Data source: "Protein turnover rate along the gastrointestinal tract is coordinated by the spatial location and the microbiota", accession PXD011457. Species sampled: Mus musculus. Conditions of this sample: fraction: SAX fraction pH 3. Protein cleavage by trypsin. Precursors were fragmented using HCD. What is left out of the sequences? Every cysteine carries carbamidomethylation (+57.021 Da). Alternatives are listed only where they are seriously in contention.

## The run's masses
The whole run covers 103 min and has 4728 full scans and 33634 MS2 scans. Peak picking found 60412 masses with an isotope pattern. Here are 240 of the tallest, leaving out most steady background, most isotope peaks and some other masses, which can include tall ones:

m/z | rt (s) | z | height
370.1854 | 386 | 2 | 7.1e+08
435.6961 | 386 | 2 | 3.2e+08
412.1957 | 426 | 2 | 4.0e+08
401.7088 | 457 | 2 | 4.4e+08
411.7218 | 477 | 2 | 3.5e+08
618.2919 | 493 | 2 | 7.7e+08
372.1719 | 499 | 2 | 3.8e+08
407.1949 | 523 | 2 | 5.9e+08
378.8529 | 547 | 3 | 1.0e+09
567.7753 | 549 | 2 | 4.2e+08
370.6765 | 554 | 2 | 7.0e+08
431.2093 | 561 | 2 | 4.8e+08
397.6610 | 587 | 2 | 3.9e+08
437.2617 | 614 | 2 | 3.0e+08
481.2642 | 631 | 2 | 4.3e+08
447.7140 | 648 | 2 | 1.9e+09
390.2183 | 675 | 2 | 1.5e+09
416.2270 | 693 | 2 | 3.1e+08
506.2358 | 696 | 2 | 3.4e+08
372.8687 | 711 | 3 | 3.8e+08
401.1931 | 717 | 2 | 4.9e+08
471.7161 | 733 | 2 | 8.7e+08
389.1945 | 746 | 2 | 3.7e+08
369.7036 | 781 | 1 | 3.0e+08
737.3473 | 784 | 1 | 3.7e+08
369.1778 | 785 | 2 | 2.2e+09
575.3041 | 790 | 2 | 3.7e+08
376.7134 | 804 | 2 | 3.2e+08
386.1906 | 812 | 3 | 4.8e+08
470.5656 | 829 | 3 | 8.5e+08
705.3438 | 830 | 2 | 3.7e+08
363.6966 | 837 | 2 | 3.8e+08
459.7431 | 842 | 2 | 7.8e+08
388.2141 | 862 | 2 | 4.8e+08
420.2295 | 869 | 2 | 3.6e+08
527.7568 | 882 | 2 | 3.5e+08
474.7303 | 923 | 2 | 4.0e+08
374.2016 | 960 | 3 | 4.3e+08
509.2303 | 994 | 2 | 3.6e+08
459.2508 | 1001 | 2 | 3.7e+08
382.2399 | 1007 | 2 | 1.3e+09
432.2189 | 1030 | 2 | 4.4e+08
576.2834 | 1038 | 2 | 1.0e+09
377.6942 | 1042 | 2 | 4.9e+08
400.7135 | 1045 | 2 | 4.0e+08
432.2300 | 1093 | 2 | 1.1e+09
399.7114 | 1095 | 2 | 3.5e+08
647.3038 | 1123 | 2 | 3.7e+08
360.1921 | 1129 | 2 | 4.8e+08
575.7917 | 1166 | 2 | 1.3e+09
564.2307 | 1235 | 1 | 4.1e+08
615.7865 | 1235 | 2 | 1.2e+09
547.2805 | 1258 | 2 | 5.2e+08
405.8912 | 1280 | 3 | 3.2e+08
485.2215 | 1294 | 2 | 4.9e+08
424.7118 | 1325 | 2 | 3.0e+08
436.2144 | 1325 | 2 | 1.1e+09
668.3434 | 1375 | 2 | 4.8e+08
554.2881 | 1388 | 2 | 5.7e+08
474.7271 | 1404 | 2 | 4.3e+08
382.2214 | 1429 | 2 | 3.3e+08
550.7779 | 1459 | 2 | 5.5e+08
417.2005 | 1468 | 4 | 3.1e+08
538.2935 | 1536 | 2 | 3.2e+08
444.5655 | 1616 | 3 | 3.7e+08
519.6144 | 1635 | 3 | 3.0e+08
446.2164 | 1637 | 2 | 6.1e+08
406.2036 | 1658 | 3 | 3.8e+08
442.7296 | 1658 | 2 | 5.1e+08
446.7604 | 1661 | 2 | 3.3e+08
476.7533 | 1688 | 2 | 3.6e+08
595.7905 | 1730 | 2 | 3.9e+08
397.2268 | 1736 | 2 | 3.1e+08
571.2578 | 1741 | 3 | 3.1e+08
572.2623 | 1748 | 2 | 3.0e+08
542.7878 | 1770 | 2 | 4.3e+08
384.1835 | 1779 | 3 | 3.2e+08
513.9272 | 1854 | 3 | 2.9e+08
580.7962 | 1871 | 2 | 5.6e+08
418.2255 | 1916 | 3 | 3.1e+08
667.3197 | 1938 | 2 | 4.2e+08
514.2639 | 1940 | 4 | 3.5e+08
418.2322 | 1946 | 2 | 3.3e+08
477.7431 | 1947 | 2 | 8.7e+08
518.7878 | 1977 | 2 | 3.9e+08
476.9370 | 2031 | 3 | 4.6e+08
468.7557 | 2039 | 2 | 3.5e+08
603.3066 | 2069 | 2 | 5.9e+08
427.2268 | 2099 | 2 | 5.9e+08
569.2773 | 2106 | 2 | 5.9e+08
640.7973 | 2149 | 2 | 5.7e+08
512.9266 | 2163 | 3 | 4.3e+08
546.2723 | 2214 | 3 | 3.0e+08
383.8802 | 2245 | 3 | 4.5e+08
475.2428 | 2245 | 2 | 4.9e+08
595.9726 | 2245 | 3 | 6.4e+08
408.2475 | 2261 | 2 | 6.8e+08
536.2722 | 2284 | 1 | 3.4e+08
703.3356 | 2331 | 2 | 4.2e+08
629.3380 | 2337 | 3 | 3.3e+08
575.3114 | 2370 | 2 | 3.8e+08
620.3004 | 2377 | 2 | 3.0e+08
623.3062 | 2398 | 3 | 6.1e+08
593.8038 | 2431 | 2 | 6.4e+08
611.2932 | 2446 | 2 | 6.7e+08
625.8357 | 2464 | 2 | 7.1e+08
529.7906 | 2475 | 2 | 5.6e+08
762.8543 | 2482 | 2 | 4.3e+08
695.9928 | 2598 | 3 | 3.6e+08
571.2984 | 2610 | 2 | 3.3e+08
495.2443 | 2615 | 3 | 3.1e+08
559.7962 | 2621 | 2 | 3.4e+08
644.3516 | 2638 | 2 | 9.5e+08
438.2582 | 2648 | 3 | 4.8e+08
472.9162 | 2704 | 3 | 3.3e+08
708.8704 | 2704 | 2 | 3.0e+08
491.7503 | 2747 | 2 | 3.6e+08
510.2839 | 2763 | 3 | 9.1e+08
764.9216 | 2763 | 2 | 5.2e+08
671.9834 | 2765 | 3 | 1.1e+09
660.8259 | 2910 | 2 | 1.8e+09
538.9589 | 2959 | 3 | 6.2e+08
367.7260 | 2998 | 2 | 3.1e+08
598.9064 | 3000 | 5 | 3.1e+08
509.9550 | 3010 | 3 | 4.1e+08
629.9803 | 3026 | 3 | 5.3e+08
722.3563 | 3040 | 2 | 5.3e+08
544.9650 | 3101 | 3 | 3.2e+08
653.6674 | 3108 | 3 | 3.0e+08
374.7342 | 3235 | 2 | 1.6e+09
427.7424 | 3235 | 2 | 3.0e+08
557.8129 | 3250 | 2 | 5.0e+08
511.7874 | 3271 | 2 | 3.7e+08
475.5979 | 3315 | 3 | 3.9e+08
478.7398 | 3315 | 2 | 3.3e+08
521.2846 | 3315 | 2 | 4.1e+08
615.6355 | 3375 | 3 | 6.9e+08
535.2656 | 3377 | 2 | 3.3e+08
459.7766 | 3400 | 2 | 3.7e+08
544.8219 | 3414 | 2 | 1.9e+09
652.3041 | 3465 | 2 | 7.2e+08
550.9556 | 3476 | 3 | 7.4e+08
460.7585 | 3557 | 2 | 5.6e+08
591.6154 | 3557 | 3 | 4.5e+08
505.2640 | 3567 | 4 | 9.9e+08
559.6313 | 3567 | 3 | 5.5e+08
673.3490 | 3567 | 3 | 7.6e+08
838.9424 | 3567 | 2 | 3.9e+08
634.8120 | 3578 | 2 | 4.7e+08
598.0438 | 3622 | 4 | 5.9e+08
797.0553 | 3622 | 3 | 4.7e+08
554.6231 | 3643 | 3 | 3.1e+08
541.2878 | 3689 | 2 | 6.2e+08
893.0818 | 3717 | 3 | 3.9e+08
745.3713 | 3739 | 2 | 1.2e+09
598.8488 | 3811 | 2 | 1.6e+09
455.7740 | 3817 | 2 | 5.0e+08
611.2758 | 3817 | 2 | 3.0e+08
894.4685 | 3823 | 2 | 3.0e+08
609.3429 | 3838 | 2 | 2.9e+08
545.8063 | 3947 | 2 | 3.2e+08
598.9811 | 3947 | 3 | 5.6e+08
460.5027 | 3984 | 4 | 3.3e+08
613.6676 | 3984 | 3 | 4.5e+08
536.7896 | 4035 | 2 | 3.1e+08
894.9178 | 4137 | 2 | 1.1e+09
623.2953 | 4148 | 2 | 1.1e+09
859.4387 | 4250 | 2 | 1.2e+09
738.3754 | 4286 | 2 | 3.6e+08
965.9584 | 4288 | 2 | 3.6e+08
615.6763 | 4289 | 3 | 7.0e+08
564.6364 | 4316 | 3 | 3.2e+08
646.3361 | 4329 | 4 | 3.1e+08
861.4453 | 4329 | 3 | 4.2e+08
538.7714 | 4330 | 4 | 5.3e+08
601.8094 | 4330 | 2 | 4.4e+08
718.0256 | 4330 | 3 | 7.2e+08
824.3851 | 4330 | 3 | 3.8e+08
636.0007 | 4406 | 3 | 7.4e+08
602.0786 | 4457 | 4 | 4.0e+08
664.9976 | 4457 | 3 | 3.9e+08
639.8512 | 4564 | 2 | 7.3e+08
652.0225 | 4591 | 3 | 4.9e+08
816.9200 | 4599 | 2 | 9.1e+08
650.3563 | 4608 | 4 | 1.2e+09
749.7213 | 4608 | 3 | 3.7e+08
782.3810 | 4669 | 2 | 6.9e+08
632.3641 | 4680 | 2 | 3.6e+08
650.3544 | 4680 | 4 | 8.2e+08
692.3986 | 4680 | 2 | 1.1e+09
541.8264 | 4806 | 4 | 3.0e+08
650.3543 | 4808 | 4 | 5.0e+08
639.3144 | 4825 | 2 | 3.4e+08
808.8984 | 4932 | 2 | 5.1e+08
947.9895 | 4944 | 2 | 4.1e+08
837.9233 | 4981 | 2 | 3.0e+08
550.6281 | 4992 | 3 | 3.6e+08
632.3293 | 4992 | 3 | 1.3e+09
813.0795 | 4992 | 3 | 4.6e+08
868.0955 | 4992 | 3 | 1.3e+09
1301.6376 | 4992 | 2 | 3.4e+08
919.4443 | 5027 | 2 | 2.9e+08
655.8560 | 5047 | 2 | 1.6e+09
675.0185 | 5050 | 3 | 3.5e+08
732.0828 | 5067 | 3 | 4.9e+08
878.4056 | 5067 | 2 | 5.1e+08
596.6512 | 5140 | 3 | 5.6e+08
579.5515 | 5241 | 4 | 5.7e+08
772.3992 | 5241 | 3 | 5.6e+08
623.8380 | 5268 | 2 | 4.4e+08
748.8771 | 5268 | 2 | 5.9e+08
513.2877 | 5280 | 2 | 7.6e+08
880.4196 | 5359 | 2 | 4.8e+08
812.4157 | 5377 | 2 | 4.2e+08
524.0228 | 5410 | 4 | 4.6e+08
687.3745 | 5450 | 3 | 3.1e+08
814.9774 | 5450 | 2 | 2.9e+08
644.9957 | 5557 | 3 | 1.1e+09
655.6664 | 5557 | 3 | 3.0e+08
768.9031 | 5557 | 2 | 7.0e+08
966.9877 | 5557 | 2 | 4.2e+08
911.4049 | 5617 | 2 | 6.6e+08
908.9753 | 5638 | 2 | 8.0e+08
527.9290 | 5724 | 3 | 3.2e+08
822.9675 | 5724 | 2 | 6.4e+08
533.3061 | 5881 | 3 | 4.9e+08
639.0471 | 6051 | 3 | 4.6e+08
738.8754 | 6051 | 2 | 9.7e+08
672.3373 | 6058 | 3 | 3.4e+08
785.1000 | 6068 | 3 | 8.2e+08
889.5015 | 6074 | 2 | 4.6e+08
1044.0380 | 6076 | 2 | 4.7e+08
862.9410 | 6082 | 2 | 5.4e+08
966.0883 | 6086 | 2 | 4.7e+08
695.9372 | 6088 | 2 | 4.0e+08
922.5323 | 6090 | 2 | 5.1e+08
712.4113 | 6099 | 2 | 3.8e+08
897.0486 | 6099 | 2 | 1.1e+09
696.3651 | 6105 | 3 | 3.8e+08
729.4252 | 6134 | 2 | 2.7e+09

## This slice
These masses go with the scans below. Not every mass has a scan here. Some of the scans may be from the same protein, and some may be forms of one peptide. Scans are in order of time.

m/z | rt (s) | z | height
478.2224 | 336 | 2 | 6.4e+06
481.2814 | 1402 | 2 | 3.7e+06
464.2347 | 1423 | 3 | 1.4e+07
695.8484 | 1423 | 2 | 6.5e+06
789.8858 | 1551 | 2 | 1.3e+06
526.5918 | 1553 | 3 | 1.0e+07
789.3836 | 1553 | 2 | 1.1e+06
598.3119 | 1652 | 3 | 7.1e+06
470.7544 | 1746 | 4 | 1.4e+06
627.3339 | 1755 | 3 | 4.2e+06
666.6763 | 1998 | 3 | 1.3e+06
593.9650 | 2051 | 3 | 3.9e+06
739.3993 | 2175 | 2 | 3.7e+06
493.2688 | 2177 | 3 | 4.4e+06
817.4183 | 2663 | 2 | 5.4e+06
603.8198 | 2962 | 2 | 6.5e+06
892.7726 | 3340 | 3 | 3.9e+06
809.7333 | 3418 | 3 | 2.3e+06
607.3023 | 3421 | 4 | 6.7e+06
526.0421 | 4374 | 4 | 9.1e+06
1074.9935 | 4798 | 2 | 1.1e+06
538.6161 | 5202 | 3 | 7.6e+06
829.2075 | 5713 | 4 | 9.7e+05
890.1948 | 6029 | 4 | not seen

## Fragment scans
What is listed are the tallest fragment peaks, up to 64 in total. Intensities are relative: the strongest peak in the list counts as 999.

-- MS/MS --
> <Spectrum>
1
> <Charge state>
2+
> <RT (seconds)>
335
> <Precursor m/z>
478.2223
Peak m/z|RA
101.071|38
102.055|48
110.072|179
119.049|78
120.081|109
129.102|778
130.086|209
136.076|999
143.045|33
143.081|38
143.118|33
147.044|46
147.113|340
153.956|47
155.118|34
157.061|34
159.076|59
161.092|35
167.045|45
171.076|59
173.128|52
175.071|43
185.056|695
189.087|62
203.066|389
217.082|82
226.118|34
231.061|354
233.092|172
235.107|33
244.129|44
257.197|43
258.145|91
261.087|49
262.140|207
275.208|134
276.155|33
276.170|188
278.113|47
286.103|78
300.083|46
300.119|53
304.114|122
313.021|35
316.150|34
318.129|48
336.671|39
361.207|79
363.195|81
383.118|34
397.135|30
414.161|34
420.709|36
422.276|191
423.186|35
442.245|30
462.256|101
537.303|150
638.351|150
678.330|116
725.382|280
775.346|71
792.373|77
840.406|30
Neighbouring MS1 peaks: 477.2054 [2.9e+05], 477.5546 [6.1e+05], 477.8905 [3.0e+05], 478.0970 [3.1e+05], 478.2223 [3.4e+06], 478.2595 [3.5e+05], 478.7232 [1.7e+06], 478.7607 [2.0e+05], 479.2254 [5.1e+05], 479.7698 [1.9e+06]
Interpreted peaks: 147.113 y1, 275.208 y2, 422.276 y3, 537.303 y4, 638.351 y5, 725.382 y6, 363.195 y6++, 840.406 y7, 420.709 y7++, 231.061 b2, 129.102 y1-H2O, 130.086 y1-NH3, 257.197 y2-H2O, 300.083 b3-H2O, 203.066 a2, 286.103 DST-H2O internal, 304.114 DST internal, 120.081 imm(F)
Matches:
  DDSTDFKK (prob. 99%)
Source protein: Protein phosphatase 1 regulatory subunit 12A (Ppp1r12a, Q9DBR7)

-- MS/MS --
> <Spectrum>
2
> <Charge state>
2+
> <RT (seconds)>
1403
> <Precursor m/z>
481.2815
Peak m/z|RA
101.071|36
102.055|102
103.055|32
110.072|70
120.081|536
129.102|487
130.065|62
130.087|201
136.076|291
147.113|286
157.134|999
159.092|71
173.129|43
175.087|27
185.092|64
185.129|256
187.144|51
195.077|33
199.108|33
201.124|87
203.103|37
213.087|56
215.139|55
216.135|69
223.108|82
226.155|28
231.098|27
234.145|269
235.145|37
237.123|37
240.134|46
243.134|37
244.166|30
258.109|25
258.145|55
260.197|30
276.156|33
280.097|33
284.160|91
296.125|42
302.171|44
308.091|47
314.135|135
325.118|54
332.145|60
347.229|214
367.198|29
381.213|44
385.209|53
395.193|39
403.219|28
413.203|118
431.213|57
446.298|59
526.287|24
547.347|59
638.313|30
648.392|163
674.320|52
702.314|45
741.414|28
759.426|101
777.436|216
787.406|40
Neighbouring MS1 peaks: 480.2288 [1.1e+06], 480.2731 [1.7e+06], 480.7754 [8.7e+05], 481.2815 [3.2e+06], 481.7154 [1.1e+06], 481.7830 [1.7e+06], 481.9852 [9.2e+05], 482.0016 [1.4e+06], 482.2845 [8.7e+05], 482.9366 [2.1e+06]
Interpreted peaks: 147.113 y1, 234.145 y2, 347.229 y3, 446.298 y4, 547.347 y5, 648.392 y6, 777.436 y7, 185.129 b2, 129.102 y1-H2O, 130.087 y1-NH3, 216.135 y2-H2O, 215.139 y4-NH3++, 759.426 y7-H2O, 157.134 a2, 173.129 TV-CO internal, 185.092 TT-H2O internal, 201.124 TV internal, 203.103 TT internal, 213.087 ET-H2O internal, 231.098 ET internal, 243.134 LE internal, 284.160 TTV-H2O internal, 302.171 TTV internal, 314.135 ETT-H2O internal, 332.145 ETT internal, 431.213 ETTV internal, 102.055 imm(E)
Matches:
  ALETTVLSK (prob. 99%)
Source protein: Gasdermin-D (Gsdmd, Q9D8T2)

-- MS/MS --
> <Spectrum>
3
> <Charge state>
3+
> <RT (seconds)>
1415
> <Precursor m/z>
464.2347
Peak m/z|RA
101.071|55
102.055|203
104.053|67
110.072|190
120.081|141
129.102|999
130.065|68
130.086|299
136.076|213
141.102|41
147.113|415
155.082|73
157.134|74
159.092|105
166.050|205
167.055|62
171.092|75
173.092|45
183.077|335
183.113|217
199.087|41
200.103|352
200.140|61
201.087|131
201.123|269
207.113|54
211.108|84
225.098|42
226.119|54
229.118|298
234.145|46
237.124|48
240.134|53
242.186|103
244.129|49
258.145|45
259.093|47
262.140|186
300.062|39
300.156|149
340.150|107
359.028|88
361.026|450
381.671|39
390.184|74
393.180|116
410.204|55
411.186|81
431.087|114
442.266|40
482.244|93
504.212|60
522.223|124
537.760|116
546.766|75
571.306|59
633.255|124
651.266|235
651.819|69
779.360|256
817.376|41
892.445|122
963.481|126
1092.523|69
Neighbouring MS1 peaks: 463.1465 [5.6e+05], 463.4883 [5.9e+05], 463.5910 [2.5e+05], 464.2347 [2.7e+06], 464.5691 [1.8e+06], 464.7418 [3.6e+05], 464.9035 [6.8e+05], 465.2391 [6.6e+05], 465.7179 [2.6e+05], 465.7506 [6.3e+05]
Interpreted peaks: 147.113 y1, 262.140 y2, 393.180 y3, 522.223 y4, 651.266 y5, 779.360 y6, 390.184 y6++, 892.445 y7, 963.481 y8, 482.244 y8++, 1092.523 y9, 546.766 y9++, 200.103 b2, 129.102 y1-H2O, 130.086 y1-NH3, 244.129 y2-H2O, 504.212 y4-H2O, 633.255 y5-H2O, 381.671 y6-NH3++, 537.760 y9-H2O++, 651.819 y11-NH3++, 183.077 b2-NH3, 410.204 b4-H2O, 411.186 b4-NH3, 173.092 EA-CO internal, 201.087 EA internal, 201.123 VE-CO internal, 211.108 VE-H2O internal, 229.118 VE internal, 240.134 KE-H2O internal, 242.186 LK internal, 258.145 KE internal, 259.093 EE internal, 300.156 VEA internal, 442.266 EALK internal, 101.071 imm(Q), 102.055 imm(E), 104.053 imm(M)
Matches:
  AQVEALKEEMDK (prob. 99%)
Source protein: Unconventional myosin-Vb (Myo5b, P21271)

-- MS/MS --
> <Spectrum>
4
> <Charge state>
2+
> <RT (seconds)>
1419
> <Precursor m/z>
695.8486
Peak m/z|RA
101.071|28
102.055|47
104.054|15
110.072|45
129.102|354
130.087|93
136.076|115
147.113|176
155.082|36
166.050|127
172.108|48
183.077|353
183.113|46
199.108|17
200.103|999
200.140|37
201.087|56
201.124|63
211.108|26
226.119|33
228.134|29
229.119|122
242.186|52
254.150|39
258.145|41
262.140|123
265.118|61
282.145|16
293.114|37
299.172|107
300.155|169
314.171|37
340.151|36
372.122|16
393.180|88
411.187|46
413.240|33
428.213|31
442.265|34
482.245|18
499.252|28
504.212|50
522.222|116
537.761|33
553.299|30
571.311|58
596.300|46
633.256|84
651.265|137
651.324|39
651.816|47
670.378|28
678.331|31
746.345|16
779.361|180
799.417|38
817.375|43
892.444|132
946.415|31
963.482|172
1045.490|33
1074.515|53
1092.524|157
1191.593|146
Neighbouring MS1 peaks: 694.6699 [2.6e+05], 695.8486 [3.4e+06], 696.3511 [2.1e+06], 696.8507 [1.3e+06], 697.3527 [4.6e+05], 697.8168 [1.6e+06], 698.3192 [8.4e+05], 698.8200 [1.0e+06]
The same neutral mass as scan 3, in a different charge state and at about the same time. Shared peaks include that scan's y3, y4, y5, y6, y7, y8, y8++ and y9.
Interpreted peaks: 147.113 y1, 262.140 y2, 393.180 y3, 522.222 y4, 651.265 y5, 779.361 y6, 892.444 y7, 963.482 y8, 482.245 y8++, 1092.524 y9, 1191.593 y10, 596.300 y10++, 200.103 b2, 299.172 b3, 428.213 b4, 499.252 b5, 129.102 y1-H2O, 130.087 y1-NH3, 504.212 y4-H2O, 633.256 y5-H2O, 1074.515 y9-H2O, 537.761 y9-H2O++, 651.324 y11-H2O++, 651.816 y11-NH3++, 183.077 b2-NH3, 282.145 b3-NH3, 411.187 b4-NH3, 172.108 a2, 200.140 QV-CO internal, 201.087 EA internal, 201.124 VE-CO internal, 211.108 VE-H2O internal, 228.134 QV internal, 229.119 VE internal, 242.186 LK internal, 258.145 KE internal, 300.155 VEA internal, 314.171 EAL internal, 413.240 VEAL internal, 442.265 EALK internal, 101.071 imm(Q), 102.055 imm(E), 104.054 imm(M)
Matches:
  AQVEALKEEMDK (prob. 99%)
Source protein: Unconventional myosin-Vb (Myo5b, P21271)

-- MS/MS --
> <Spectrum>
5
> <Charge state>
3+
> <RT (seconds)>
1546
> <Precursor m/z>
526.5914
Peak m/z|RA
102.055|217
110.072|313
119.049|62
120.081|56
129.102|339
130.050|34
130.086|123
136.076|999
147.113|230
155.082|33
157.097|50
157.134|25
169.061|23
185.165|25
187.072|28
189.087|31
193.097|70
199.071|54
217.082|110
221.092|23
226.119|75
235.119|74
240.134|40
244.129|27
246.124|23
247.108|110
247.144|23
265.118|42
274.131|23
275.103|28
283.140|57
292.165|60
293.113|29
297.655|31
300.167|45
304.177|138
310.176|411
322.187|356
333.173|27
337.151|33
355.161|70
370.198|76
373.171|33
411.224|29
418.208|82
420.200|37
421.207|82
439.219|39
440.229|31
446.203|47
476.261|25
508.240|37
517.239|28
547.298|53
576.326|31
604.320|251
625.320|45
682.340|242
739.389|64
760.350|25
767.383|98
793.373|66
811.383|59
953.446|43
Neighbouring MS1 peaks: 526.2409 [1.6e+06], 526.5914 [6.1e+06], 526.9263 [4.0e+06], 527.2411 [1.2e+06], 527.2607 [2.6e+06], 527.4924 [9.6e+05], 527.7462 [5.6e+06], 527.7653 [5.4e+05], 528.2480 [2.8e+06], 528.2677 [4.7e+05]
Interpreted peaks: 147.113 y1, 310.176 y2, 439.219 y3, 625.320 y5, 682.340 y6, 811.383 y7, 322.187 b3, 476.261 b5, 547.298 b6, 604.320 b7, 767.383 b8, 953.446 b10, 129.102 y1-H2O, 130.086 y1-NH3, 292.165 y2-H2O, 421.207 y3-H2O, 508.240 y4-H2O, 793.373 y7-H2O, 304.177 b3-H2O, 157.134 a2, 576.326 a7, 739.389 a8, 155.082 PG internal, 157.097 GV internal, 169.061 EG-H2O internal, 187.072 EG internal, 189.087 SE-CO internal, 193.097 GY-CO internal, 199.071 SE-H2O internal, 217.082 SE internal, 221.092 GY internal, 226.119 PGA internal, 235.119 HP internal, 244.129 GVS internal, 265.118 YE-CO internal, 275.103 YE-H2O internal, 283.140 PGAG internal, 293.113 YE internal, 373.171 EGVS internal, 446.203 PGAGY internal, 102.055 imm(E), 110.072 imm(H), 136.076 imm(Y)
Matches:
  AIHPGAGYEGVSEYK (prob. 99%)
Source protein: Dedicator of cytokinesis protein 5 (Dock5, B2RY04)

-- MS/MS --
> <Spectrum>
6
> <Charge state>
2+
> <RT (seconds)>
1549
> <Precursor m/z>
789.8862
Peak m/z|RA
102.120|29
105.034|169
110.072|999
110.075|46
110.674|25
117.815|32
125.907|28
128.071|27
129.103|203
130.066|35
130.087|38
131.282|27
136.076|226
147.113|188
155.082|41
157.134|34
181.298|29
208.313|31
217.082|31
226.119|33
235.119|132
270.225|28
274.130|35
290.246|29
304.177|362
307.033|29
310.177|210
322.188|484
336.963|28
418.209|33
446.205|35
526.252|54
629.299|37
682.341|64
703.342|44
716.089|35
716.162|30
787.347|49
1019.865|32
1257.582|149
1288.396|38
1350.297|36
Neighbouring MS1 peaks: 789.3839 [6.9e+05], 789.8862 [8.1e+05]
Interpreted peaks: 147.113 y1, 310.177 y2, 526.252 y4, 682.341 y6, 322.188 b3, 129.103 y1-H2O, 130.087 y1-NH3, 304.177 b3-H2O, 157.134 a2, 155.082 PG internal, 217.082 SE internal, 226.119 PGA internal, 235.119 HP internal, 446.205 PGAGY internal, 110.072 imm(H), 136.076 imm(Y)
Matches:
  AIHPGAGYEGVSEYK as its M+1 isotope (prob. 75%)
  other (prob. 25%)
Source protein: Dedicator of cytokinesis protein 5 (Dock5, B2RY04), if the peptide is right

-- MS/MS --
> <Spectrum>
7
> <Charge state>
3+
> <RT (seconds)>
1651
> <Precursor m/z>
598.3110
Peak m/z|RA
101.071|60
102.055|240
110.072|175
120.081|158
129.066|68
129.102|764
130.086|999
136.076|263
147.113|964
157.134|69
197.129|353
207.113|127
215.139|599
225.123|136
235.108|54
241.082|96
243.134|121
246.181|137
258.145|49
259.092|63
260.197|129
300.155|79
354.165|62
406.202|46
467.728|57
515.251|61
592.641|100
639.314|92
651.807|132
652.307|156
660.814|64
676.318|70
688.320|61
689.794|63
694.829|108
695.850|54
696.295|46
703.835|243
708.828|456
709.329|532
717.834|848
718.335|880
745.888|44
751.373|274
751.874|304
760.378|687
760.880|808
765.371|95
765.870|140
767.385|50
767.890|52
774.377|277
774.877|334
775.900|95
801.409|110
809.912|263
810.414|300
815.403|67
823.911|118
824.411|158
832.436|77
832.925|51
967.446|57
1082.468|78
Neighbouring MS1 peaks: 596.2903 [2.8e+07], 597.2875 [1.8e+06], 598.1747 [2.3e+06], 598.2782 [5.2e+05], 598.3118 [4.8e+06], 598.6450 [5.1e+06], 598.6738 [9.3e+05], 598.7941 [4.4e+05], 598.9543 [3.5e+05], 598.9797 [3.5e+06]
Interpreted peaks: 147.113 y1, 246.181 y2, 775.900 y12++, 832.436 y13++, 243.134 b2, 515.251 b8++, 660.814 b10++, 717.834 b11++, 774.377 b12++, 823.911 b13++, 129.102 y1-H2O, 130.086 y1-NH3, 767.385 y12-NH3++, 225.123 b2-H2O, 354.165 b3-H2O, 651.807 b10-H2O++, 708.828 b11-H2O++, 765.371 b12-H2O++, 765.870 b12-NH3++, 815.403 b13-NH3++, 102.055 a1, 215.139 a2, 592.641 p-NH3+++, 241.082 EE-H2O internal, 259.092 EE internal, 101.071 imm(Q), 136.076 imm(Y), 652.307 b10-H2O++ isotope, 709.329 b11-H2O++ isotope, 718.335 b11++ isotope, 767.890 y12-NH3++ isotope, 774.877 b12++ isotope, 824.411 b13++ isotope
Matches:
  ELEEERSRYQNLVK (prob. 99%)
Source protein: Unconventional myosin-Vb (Myo5b, P21271)

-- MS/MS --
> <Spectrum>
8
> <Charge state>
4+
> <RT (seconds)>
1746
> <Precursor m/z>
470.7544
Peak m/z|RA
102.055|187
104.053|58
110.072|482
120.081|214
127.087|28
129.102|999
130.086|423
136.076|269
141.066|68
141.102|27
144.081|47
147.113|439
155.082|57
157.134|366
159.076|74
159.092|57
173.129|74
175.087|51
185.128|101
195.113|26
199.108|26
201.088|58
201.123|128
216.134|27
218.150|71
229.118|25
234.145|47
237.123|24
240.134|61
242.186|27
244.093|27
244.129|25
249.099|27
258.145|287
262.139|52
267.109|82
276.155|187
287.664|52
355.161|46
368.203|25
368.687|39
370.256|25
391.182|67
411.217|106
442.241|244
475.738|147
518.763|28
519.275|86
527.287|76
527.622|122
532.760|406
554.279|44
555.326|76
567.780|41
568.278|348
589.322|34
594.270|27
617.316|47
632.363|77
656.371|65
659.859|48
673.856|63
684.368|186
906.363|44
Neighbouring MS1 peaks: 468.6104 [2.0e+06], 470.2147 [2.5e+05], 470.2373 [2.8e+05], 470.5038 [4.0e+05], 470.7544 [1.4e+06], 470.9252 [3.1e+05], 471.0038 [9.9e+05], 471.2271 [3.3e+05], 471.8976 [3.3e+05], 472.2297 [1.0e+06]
Interpreted peaks: 147.113 y1, 276.155 y2, 391.182 y3, 519.275 y4, 632.363 y5, 442.241 b4, 555.326 b5, 684.368 b6, 411.217 b7++, 475.738 b8++, 532.760 b9++, 568.278 b10++, 129.102 y1-H2O, 130.086 y1-NH3, 258.145 y2-H2O, 120.081 b2-NH3++, 656.371 a6, 157.134 AL-CO internal, 185.128 AL internal, 201.123 DL-CO internal, 216.134 KD-CO internal, 229.118 DL internal, 242.186 LK internal, 244.093 EN internal, 244.129 KD internal, 249.099 EH-H2O internal, 267.109 EH internal, 102.055 imm(E), 110.072 imm(H)
Matches:
  RVADLEHENALLKDEK (prob. 99%)
Source protein: Unconventional myosin-Vb (Myo5b, P21271)

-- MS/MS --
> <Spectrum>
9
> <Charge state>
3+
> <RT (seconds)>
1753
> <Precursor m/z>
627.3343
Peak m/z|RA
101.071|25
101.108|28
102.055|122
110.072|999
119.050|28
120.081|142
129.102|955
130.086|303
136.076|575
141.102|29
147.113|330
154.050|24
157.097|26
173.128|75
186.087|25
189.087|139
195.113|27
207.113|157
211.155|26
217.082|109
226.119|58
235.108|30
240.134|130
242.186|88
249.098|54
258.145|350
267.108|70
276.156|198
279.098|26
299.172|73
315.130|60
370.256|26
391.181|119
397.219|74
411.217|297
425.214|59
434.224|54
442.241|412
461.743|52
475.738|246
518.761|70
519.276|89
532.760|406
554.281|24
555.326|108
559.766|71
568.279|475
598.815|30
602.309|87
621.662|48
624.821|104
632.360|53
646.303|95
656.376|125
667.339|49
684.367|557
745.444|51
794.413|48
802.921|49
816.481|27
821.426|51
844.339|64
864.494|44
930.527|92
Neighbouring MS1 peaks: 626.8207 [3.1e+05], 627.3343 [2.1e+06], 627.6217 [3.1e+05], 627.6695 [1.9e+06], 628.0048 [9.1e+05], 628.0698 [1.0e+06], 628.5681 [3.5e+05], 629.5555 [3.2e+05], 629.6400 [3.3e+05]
Same neutral mass as scan 8, at another charge and at about the same time. Recurring here: scan 8's b8++, b9++, b10++, y1, y2, y3, y4 and y5.
Interpreted peaks: 147.113 y1, 276.156 y2, 391.181 y3, 519.276 y4, 632.360 y5, 745.444 y6, 816.481 y7, 930.527 y8, 598.815 y10++, 442.241 b4, 555.326 b5, 684.367 b6, 821.426 b7, 411.217 b7++, 475.738 b8++, 532.760 b9++, 568.279 b10++, 624.821 b11++, 802.921 b14++, 129.102 y1-H2O, 130.086 y1-NH3, 258.145 y2-H2O, 120.081 b2-NH3++, 425.214 b4-NH3, 667.339 b6-NH3, 559.766 b10-NH3++, 794.413 b14-NH3++, 656.376 a6, 621.662 p-NH3+++, 186.087 NA internal, 242.186 LK internal, 249.098 EH-H2O internal, 267.108 EH internal, 299.172 NAL internal, 315.130 ENA internal, 101.108 imm(K), 102.055 imm(E), 110.072 imm(H)
Matches:
  RVADLEHENALLKDEK (prob. 99%)
Source protein: Unconventional myosin-Vb (Myo5b, P21271)

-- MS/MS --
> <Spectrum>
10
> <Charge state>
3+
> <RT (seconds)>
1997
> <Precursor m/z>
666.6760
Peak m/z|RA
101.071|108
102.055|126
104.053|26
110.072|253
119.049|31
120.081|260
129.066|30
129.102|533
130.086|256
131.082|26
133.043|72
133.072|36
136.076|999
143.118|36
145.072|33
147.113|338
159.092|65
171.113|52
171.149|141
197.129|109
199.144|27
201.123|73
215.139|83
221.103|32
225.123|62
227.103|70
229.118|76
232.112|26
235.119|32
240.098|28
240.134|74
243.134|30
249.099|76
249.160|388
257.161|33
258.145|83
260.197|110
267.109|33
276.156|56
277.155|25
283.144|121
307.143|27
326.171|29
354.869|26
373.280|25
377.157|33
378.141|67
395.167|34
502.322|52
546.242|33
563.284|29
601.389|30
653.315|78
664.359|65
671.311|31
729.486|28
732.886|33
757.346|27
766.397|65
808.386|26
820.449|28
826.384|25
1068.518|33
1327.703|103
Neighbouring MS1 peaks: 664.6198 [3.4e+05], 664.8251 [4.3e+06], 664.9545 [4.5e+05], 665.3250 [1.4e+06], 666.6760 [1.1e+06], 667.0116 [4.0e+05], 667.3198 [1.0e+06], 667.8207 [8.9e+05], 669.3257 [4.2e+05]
Interpreted peaks: 147.113 y1, 260.197 y2, 373.280 y3, 502.322 y4, 601.389 y5, 729.486 y6, 1327.703 y11, 664.359 y11++, 732.886 y12++, 277.155 b2, 671.311 b5, 129.102 y1-H2O, 130.086 y1-NH3, 249.160 a2, 201.123 VE-CO internal, 215.139 EL-CO internal, 225.123 EL-H2O internal, 227.103 PE internal, 229.118 VE internal, 235.119 HP internal, 240.134 EK-H2O internal, 243.134 EL internal, 249.099 EH-H2O internal, 258.145 EK internal, 267.109 EH internal, 377.157 QEH-H2O internal, 395.167 QEH internal, 101.071 imm(Q), 102.055 imm(E), 110.072 imm(H), 136.076 imm(Y)
Matches:
  YLQEHPEDQEKVELLK (prob. 99%)
Source protein: Dedicator of cytokinesis protein 5 (Dock5, B2RY04)

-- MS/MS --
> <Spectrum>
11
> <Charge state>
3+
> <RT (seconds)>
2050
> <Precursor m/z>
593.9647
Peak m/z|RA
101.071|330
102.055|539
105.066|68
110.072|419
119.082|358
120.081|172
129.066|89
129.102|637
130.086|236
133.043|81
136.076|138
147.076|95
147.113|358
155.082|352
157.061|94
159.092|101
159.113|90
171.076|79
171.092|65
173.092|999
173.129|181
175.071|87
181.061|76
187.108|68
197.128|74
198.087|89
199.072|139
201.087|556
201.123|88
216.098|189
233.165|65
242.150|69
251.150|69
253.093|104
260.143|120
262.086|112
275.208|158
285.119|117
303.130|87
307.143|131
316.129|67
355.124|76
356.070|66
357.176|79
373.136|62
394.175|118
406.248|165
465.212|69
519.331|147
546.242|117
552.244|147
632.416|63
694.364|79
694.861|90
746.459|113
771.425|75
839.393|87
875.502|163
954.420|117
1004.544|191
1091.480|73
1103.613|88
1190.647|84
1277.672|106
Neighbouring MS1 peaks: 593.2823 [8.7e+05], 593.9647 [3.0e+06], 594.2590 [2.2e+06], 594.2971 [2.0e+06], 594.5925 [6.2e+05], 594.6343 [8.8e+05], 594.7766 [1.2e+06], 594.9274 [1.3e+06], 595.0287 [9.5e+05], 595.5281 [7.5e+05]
Interpreted peaks: 147.113 y1, 275.208 y2, 406.248 y3, 519.331 y4, 632.416 y5, 746.459 y6, 875.502 y7, 1004.544 y8, 1103.613 y9, 1190.647 y10, 1277.672 y11, 201.087 b2, 129.102 y1-H2O, 130.086 y1-NH3, 694.364 y12-H2O++, 694.861 y12-NH3++, 173.092 a2, 285.119 SSQ-H2O internal, 303.130 SSQ internal, 355.124 EEN-H2O internal, 357.176 ENL internal, 373.136 EEN internal, 101.071 imm(Q), 102.055 imm(E)
Matches:
  AESSQSSVEENLLMKK (prob. 99%)
Source protein: Unconventional myosin-Vb (Myo5b, P21271)

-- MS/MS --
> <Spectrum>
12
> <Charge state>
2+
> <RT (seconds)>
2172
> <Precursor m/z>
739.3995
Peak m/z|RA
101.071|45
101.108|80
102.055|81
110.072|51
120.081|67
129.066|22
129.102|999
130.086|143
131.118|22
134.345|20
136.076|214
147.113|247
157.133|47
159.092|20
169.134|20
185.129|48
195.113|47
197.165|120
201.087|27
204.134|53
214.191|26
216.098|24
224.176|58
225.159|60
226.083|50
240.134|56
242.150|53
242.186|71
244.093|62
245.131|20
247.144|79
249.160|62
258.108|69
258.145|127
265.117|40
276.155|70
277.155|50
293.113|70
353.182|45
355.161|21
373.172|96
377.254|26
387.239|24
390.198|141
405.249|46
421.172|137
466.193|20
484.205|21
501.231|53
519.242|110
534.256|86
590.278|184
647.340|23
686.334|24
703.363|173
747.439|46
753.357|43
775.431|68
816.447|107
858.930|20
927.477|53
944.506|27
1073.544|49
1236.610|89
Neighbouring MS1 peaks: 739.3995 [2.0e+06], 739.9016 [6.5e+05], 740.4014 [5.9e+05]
Interpreted peaks: 147.113 y1, 276.155 y2, 390.198 y3, 519.242 y4, 590.278 y5, 703.363 y6, 816.447 y7, 944.506 y8, 1073.544 y9, 1236.610 y10, 242.186 b2, 405.249 b3, 775.431 b6, 129.102 y1-H2O, 130.086 y1-NH3, 258.145 y2-H2O, 373.172 y3-NH3, 501.231 y4-H2O, 686.334 y6-NH3, 927.477 y8-NH3, 224.176 b2-H2O, 225.159 b2-NH3, 387.239 b3-H2O, 101.108 a1, 214.191 a2, 377.254 a3, 747.439 a6, 157.133 LA-CO internal, 185.129 LA internal, 201.087 AE internal, 216.098 EN-CO internal, 226.083 EN-H2O internal, 242.150 QI internal, 244.093 EN internal, 249.160 LY-CO internal, 258.108 EQ internal, 265.117 YE-CO internal, 277.155 LY internal, 293.113 YE internal, 421.172 YEQ internal, 534.256 LYEQ internal, 101.071 imm(Q), 102.055 imm(E), 136.076 imm(Y)
Matches:
  KLYEQILAENEK (prob. 99%)
Source protein: Protein phosphatase 1 regulatory subunit 12A (Ppp1r12a, Q9DBR7)

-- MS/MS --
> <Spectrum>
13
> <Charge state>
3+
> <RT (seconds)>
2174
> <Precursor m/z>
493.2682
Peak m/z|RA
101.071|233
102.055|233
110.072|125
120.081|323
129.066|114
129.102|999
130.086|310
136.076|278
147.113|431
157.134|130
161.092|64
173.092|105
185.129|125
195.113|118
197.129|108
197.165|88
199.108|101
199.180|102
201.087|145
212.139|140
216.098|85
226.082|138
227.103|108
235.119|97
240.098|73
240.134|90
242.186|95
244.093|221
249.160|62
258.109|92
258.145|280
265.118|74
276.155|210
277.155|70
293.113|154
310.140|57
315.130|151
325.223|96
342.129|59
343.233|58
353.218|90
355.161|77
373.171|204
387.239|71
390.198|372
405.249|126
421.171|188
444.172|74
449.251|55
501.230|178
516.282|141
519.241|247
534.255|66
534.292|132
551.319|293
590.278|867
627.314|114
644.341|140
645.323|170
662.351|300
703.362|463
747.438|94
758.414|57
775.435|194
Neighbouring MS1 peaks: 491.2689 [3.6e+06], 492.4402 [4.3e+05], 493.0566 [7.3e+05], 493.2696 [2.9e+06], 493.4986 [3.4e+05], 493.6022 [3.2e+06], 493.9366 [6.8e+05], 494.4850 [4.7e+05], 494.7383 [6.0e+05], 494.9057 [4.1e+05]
The same neutral mass as scan 12, at another charge and at about the same time. The peaks in common include scan 12's b3, b6, y1, y2, y3, y4, y5 and y6.
Interpreted peaks: 147.113 y1, 276.155 y2, 390.198 y3, 519.241 y4, 590.278 y5, 703.362 y6, 242.186 b2, 405.249 b3, 534.292 b4, 662.351 b5, 775.435 b6, 129.102 y1-H2O, 130.086 y1-NH3, 258.145 y2-H2O, 373.171 y3-NH3, 501.230 y4-H2O, 387.239 b3-H2O, 516.282 b4-H2O, 644.341 b5-H2O, 645.323 b5-NH3, 758.414 b6-NH3, 747.438 a6, 157.134 LA-CO internal, 173.092 AE-CO internal, 185.129 LA internal, 201.087 AE internal, 216.098 EN-CO internal, 226.082 EN-H2O internal, 240.098 EQ-H2O internal, 244.093 EN internal, 249.160 LY-CO internal, 258.109 EQ internal, 265.118 YE-CO internal, 277.155 LY internal, 293.113 YE internal, 315.130 AEN internal, 421.171 YEQ internal, 444.172 AENE internal, 534.255 LYEQ internal, 101.071 imm(Q), 102.055 imm(E), 136.076 imm(Y)
Matches:
  KLYEQILAENEK (prob. 99%)
Source protein: Protein phosphatase 1 regulatory subunit 12A (Ppp1r12a, Q9DBR7)

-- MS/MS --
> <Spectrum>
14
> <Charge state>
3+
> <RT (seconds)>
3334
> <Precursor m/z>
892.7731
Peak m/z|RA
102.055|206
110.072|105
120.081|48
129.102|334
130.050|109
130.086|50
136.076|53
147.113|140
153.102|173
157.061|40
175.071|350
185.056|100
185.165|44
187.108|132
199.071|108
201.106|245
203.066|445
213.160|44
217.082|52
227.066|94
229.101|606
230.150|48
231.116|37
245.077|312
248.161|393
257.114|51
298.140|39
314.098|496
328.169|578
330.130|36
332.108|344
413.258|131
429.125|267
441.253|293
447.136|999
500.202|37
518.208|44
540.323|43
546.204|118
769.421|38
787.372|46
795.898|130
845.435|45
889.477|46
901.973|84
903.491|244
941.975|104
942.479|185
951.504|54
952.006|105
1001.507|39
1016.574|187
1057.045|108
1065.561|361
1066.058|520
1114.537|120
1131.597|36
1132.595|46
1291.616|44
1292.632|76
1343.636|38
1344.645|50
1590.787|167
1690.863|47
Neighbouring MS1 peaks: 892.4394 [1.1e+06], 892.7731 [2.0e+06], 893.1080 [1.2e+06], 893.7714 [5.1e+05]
Interpreted peaks: 147.113 y1, 248.161 y2, 903.491 y8, 1016.574 y9, 1131.597 y10, 1590.787 y14, 795.898 y14++, 845.435 y15++, 901.973 y16++, 951.504 y17++, 1065.561 y19++, 203.066 b2, 332.108 b3, 447.136 b4, 546.204 b5, 129.102 y1-H2O, 130.086 y1-NH3, 230.150 y2-H2O, 1057.045 y19-NH3++, 185.056 b2-H2O, 314.098 b3-H2O, 429.125 b4-H2O, 175.071 a2, 518.208 a5, 185.165 VL-CO internal, 199.071 SE-H2O internal, 201.106 PM-CO internal, 213.160 VL internal, 217.082 SE internal, 227.066 ED-H2O internal, 229.101 PM internal, 231.116 MV internal, 245.077 ED internal, 328.169 VPM internal, 441.253 PMVL internal, 540.323 PMVLV internal, 102.055 imm(E), 952.006 y17++ isotope, 1066.058 y19++ isotope, 1132.595 y10 isotope
Matches:
  DSEDVPMVLVGNKCDLPSRTVDTK as its M+1 isotope (prob. 99%)
Source protein: GTPase KRas (Kras, P32883)

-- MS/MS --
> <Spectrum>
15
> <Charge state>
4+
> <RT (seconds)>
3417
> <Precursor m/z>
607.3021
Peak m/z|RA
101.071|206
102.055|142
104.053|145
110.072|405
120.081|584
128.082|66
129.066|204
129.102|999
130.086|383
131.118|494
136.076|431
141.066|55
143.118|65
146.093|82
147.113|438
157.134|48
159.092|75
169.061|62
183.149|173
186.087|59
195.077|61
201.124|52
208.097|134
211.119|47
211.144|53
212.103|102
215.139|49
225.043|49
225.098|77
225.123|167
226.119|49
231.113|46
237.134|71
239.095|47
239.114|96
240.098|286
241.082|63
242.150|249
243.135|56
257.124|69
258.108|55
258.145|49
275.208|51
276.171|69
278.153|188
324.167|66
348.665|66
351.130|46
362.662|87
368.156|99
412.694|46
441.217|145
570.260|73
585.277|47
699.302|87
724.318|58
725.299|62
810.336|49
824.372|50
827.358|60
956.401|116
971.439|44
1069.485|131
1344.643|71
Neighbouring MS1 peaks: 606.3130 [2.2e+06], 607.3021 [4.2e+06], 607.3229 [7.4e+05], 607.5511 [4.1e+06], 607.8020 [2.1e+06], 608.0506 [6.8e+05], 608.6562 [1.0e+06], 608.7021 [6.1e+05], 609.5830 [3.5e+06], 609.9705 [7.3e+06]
Interpreted peaks: 147.113 y1, 278.153 y2, 441.217 y3, 570.260 y4, 699.302 y5, 827.358 y6, 956.401 y7, 1069.485 y8, 1344.643 y10, 242.150 b2, 129.102 y1-H2O, 130.086 y1-NH3, 810.336 y6-NH3, 225.123 b2-NH3, 215.139 LE-CO internal, 225.098 SH internal, 237.134 HV internal, 240.098 EQ-H2O internal, 243.135 LE internal, 257.124 QQ internal, 258.108 EQ internal, 276.171 FK internal, 324.167 SHV internal, 101.071 imm(Q), 102.055 imm(E), 104.053 imm(M), 110.072 imm(H), 120.081 imm(F), 136.076 imm(Y)
Matches:
  LQQQFNSHVFKLEQEEYMK (prob. 99%)
Source protein: Unconventional myosin-Vb (Myo5b, P21271)

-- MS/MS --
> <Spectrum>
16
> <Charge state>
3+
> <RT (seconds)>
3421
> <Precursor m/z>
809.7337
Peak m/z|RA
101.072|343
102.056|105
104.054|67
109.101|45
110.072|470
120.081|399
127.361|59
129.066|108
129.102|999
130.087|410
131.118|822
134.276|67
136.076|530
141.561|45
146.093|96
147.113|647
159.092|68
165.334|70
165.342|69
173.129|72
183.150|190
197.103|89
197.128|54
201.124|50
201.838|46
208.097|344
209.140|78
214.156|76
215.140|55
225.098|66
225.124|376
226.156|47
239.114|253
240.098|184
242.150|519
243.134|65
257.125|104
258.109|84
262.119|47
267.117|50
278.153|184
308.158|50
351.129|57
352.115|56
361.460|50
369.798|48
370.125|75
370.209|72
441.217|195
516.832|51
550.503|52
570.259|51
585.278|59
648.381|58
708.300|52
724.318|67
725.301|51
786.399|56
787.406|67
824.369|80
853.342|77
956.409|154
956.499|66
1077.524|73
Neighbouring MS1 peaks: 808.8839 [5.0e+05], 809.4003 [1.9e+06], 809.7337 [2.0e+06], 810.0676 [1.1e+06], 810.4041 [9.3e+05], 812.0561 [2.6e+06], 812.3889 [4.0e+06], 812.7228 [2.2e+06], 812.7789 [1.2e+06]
Interpreted peaks: 147.113 y1, 278.153 y2, 441.217 y3, 570.259 y4, 956.409 y7, 242.150 b2, 370.209 b3, 129.102 y1-H2O, 130.087 y1-NH3, 225.124 b2-NH3, 214.156 a2, 197.103 SH-CO internal, 215.140 LE-CO internal, 225.098 SH internal, 240.098 EQ-H2O internal, 243.134 LE internal, 257.125 QQ internal, 258.109 EQ internal, 262.119 FN internal, 101.072 imm(Q), 102.056 imm(E), 104.054 imm(M), 110.072 imm(H), 120.081 imm(F), 136.076 imm(Y)
Matches:
  LQQQFNSHVFKLEQEEYMK as its M+1 isotope (prob. 90%)
Source protein: Unconventional myosin-Vb (Myo5b, P21271)

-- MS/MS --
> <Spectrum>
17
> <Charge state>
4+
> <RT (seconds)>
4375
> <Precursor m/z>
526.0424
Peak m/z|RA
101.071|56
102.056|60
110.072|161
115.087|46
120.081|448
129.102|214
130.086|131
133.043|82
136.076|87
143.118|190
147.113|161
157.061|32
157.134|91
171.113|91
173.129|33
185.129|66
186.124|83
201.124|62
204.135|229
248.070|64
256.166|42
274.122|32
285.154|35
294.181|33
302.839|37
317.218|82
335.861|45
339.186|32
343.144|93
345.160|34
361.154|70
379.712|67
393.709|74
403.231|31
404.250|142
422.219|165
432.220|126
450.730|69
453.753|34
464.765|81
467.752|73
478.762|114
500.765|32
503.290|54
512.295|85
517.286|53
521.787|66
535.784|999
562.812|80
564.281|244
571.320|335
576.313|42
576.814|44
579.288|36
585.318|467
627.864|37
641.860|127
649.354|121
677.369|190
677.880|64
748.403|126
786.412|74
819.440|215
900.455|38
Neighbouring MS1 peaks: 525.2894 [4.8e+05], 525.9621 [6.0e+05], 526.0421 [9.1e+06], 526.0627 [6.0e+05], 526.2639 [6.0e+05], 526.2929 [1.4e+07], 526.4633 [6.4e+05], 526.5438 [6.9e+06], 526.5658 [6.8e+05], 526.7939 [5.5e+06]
Interpreted peaks: 147.113 y1, 204.135 y2, 317.218 y3, 404.250 y4, 564.281 y5, 677.369 y6, 339.186 y6++, 748.403 y7, 819.440 y8, 171.113 b2, 512.295 b5, 649.354 b6, 786.412 b7, 393.709 b7++, 422.219 b8++, 478.762 b9++, 535.784 b10++, 585.318 b11++, 641.860 b12++, 129.102 y1-H2O, 130.086 y1-NH3, 186.124 y2-H2O, 576.313 b11-H2O++, 143.118 a2, 521.787 p-NH3++++, 157.134 LA-CO internal, 173.129 SI-CO internal, 185.129 LA internal, 201.124 SI internal, 248.070 CS internal, 256.166 LAA internal, 274.122 LC internal, 285.154 VGQ internal, 343.144 LCS-H2O internal, 345.160 ALC internal, 361.154 LCS internal, 101.071 imm(Q), 110.072 imm(H), 133.043 imm(C(cam)), 576.814 b11-H2O++ isotope
Matches:
  AVGQRHHGLNVLAALCSIGK (prob. 99%)
Source protein: Gasdermin-D (Gsdmd, Q9D8T2)

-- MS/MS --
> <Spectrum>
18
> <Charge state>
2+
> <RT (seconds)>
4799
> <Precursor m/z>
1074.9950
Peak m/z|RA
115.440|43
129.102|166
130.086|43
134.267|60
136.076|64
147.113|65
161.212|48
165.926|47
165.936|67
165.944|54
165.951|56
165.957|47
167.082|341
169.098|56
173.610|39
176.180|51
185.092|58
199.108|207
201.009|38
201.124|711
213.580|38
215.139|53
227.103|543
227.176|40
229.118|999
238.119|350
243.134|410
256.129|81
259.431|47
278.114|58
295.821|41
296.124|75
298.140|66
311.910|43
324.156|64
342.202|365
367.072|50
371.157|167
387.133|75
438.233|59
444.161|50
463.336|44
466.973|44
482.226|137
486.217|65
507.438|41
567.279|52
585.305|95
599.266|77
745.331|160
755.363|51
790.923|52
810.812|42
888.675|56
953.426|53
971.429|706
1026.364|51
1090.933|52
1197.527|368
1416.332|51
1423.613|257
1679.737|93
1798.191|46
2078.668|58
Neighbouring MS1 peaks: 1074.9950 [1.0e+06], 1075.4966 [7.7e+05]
Interpreted peaks: 147.113 y1, 438.233 y4, 585.305 y5, 745.331 y6, 971.429 y8, 1197.527 y10, 599.266 y10++, 1423.613 y12, 229.118 b2, 342.202 b3, 129.102 y1-H2O, 130.086 y1-NH3, 953.426 y8-H2O, 201.124 a2, 167.082 PS-H2O internal, 169.098 AP internal, 185.092 PS internal, 199.108 EP-CO internal, 215.139 LE-CO internal, 227.103 EP internal, 227.176 IL internal, 238.119 PSA-H2O internal, 243.134 LE internal, 256.129 PSA internal, 298.140 APE internal, 324.156 PEP internal, 387.133 PEC internal, 482.226 PSAPE internal
Matches:
  DILEPSAPEPEPECFGSFK (prob. 99%)
Source protein: Gasdermin-D (Gsdmd, Q9D8T2)

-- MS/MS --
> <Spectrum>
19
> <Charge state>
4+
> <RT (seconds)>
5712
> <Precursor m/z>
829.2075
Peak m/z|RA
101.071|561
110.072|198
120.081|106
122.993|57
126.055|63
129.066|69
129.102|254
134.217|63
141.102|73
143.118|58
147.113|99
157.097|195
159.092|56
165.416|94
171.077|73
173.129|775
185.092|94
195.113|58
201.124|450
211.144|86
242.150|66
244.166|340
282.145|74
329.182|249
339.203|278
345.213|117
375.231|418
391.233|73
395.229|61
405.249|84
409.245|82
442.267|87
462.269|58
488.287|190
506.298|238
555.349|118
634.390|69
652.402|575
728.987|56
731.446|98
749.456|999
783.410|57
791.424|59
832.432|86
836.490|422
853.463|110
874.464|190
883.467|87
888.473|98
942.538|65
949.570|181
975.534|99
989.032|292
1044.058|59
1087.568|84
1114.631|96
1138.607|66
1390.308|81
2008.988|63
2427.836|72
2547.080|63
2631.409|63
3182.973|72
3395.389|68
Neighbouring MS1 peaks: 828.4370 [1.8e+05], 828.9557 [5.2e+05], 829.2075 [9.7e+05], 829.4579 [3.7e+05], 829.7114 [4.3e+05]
Interpreted peaks: 147.113 y1, 244.166 y2, 345.213 y3, 555.349 y5, 652.402 y6, 749.456 y7, 375.231 y7++, 836.490 y8, 949.570 y9, 201.124 b2, 329.182 b3, 442.267 b4, 791.424 b14++, 883.467 b16++, 129.102 y1-H2O, 634.390 y6-H2O, 731.446 y7-H2O, 874.464 b16-H2O++, 1044.058 b19-NH3++, 1087.568 b20-NH3++, 173.129 a2, 157.097 SP-CO internal, 185.092 SP internal, 195.113 PP internal, 211.144 PL internal, 242.150 LQ internal, 282.145 PSP internal, 339.203 PLQ internal, 395.229 PSPL internal, 405.249 PPPL internal, 409.245 PPLT internal, 506.298 PPPLT internal, 101.071 imm(Q), 110.072 imm(H), 120.081 imm(F)
Matches:
  SLQLVDSRLTPFHSPSPLQSTALSPPPLTPK as its M+2 isotope (prob. 90%)
Source protein: Dedicator of cytokinesis protein 5 (Dock5, B2RY04)

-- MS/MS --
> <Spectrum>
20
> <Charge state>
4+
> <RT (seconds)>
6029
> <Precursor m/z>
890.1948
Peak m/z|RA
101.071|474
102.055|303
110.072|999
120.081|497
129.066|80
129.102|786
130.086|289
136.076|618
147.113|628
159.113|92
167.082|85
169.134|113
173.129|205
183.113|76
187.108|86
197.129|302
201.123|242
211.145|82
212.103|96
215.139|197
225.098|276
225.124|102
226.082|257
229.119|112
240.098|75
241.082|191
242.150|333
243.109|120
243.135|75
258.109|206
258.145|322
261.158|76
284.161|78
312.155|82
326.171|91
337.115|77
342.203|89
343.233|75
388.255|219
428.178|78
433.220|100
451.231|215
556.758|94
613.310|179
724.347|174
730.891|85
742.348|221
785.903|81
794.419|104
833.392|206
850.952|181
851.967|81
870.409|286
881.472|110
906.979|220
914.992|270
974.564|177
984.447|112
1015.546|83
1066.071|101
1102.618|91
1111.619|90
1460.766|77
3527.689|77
Interpreted peaks: 147.113 y1, 388.255 y3, 974.564 y8, 1102.618 y9, 794.419 y13++, 850.952 y14++, 914.992 y15++, 243.135 b2, 451.231 b4, 742.348 b6, 870.409 b7, 984.447 b8, 556.758 b9++, 129.102 y1-H2O, 130.086 y1-NH3, 258.145 y2-NH3, 785.903 y13-NH3++, 225.124 b2-H2O, 433.220 b4-H2O, 724.347 b6-H2O, 102.055 a1, 215.139 a2, 173.129 SL-CO internal, 183.113 SL-H2O internal, 201.123 SL internal, 229.119 EV internal, 240.098 QE-H2O internal, 242.150 LQ internal, 243.109 QN internal, 258.109 QE internal, 101.071 imm(Q), 110.072 imm(H), 136.076 imm(Y)
Matches:
  ELAHYQQNQEADTSLQLQEEVQSLRTELQK as its M+1 isotope (prob. 90%)
Source protein: Unconventional myosin-Vb (Myo5b, P21271)

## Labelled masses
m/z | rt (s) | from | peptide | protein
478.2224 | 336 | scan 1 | DDSTDFKK | Ppp1r12a
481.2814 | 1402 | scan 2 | ALETTVLSK | Gsdmd
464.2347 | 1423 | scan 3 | AQVEALKEEMDK | Myo5b
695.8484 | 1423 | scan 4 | AQVEALKEEMDK | Myo5b
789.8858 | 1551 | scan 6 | AIHPGAGYEGVSEYK as its M+1 isotope (uncertain) | Dock5, if the peptide is right
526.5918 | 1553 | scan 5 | AIHPGAGYEGVSEYK | Dock5
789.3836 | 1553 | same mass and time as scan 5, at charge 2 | AIHPGAGYEGVSEYK | Dock5
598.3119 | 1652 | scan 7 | ELEEERSRYQNLVK | Myo5b
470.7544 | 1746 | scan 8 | RVADLEHENALLKDEK | Myo5b
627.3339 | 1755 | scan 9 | RVADLEHENALLKDEK | Myo5b
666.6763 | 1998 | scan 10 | YLQEHPEDQEKVELLK | Dock5
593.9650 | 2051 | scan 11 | AESSQSSVEENLLMKK | Myo5b
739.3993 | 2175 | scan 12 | KLYEQILAENEK | Ppp1r12a
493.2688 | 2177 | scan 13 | KLYEQILAENEK | Ppp1r12a
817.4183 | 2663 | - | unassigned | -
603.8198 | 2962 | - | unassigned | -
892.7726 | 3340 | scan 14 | DSEDVPMVLVGNKCDLPSRTVDTK as its M+1 isotope | Kras
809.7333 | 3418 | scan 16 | LQQQFNSHVFKLEQEEYMK as its M+1 isotope | Myo5b
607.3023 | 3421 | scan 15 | LQQQFNSHVFKLEQEEYMK | Myo5b
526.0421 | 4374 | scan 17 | AVGQRHHGLNVLAALCSIGK | Gsdmd
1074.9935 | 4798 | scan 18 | DILEPSAPEPEPECFGSFK | Gsdmd
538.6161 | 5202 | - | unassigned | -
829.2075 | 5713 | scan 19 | SLQLVDSRLTPFHSPSPLQSTALSPPPLTPK as its M+2 isotope | Dock5
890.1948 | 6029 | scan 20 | ELAHYQQNQEADTSLQLQEEVQSLRTELQK as its M+1 isotope | Myo5b

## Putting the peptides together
- Scans 1, 12 and 13: 2 peptides of Protein phosphatase 1 regulatory subunit 12A (Ppp1r12a, Q9DBR7). These scans cover residues 926-944 of its 1029 residues.
- Scans 2, 17 and 18: 3 peptides of Gasdermin-D (Gsdmd, Q9D8T2). These scans cover residues 64-82, 250-269 and 395-403 of its 487 residues.
- Scans 3, 4, 7, 8, 9, 11, 15, 16 and 20: 6 peptides of Unconventional myosin-Vb (Myo5b, P21271). These scans cover residues 462-480, 966-995, 1017-1032, 1045-1074 and 1333-1344 of its 1818 residues.
- Scans 5, 10 and 19: 3 peptides of Dedicator of cytokinesis protein 5 (Dock5, B2RY04). These scans cover residues 483-497, 1575-1590 and 1765-1795 of its 1868 residues. Scan 6 may belong here too.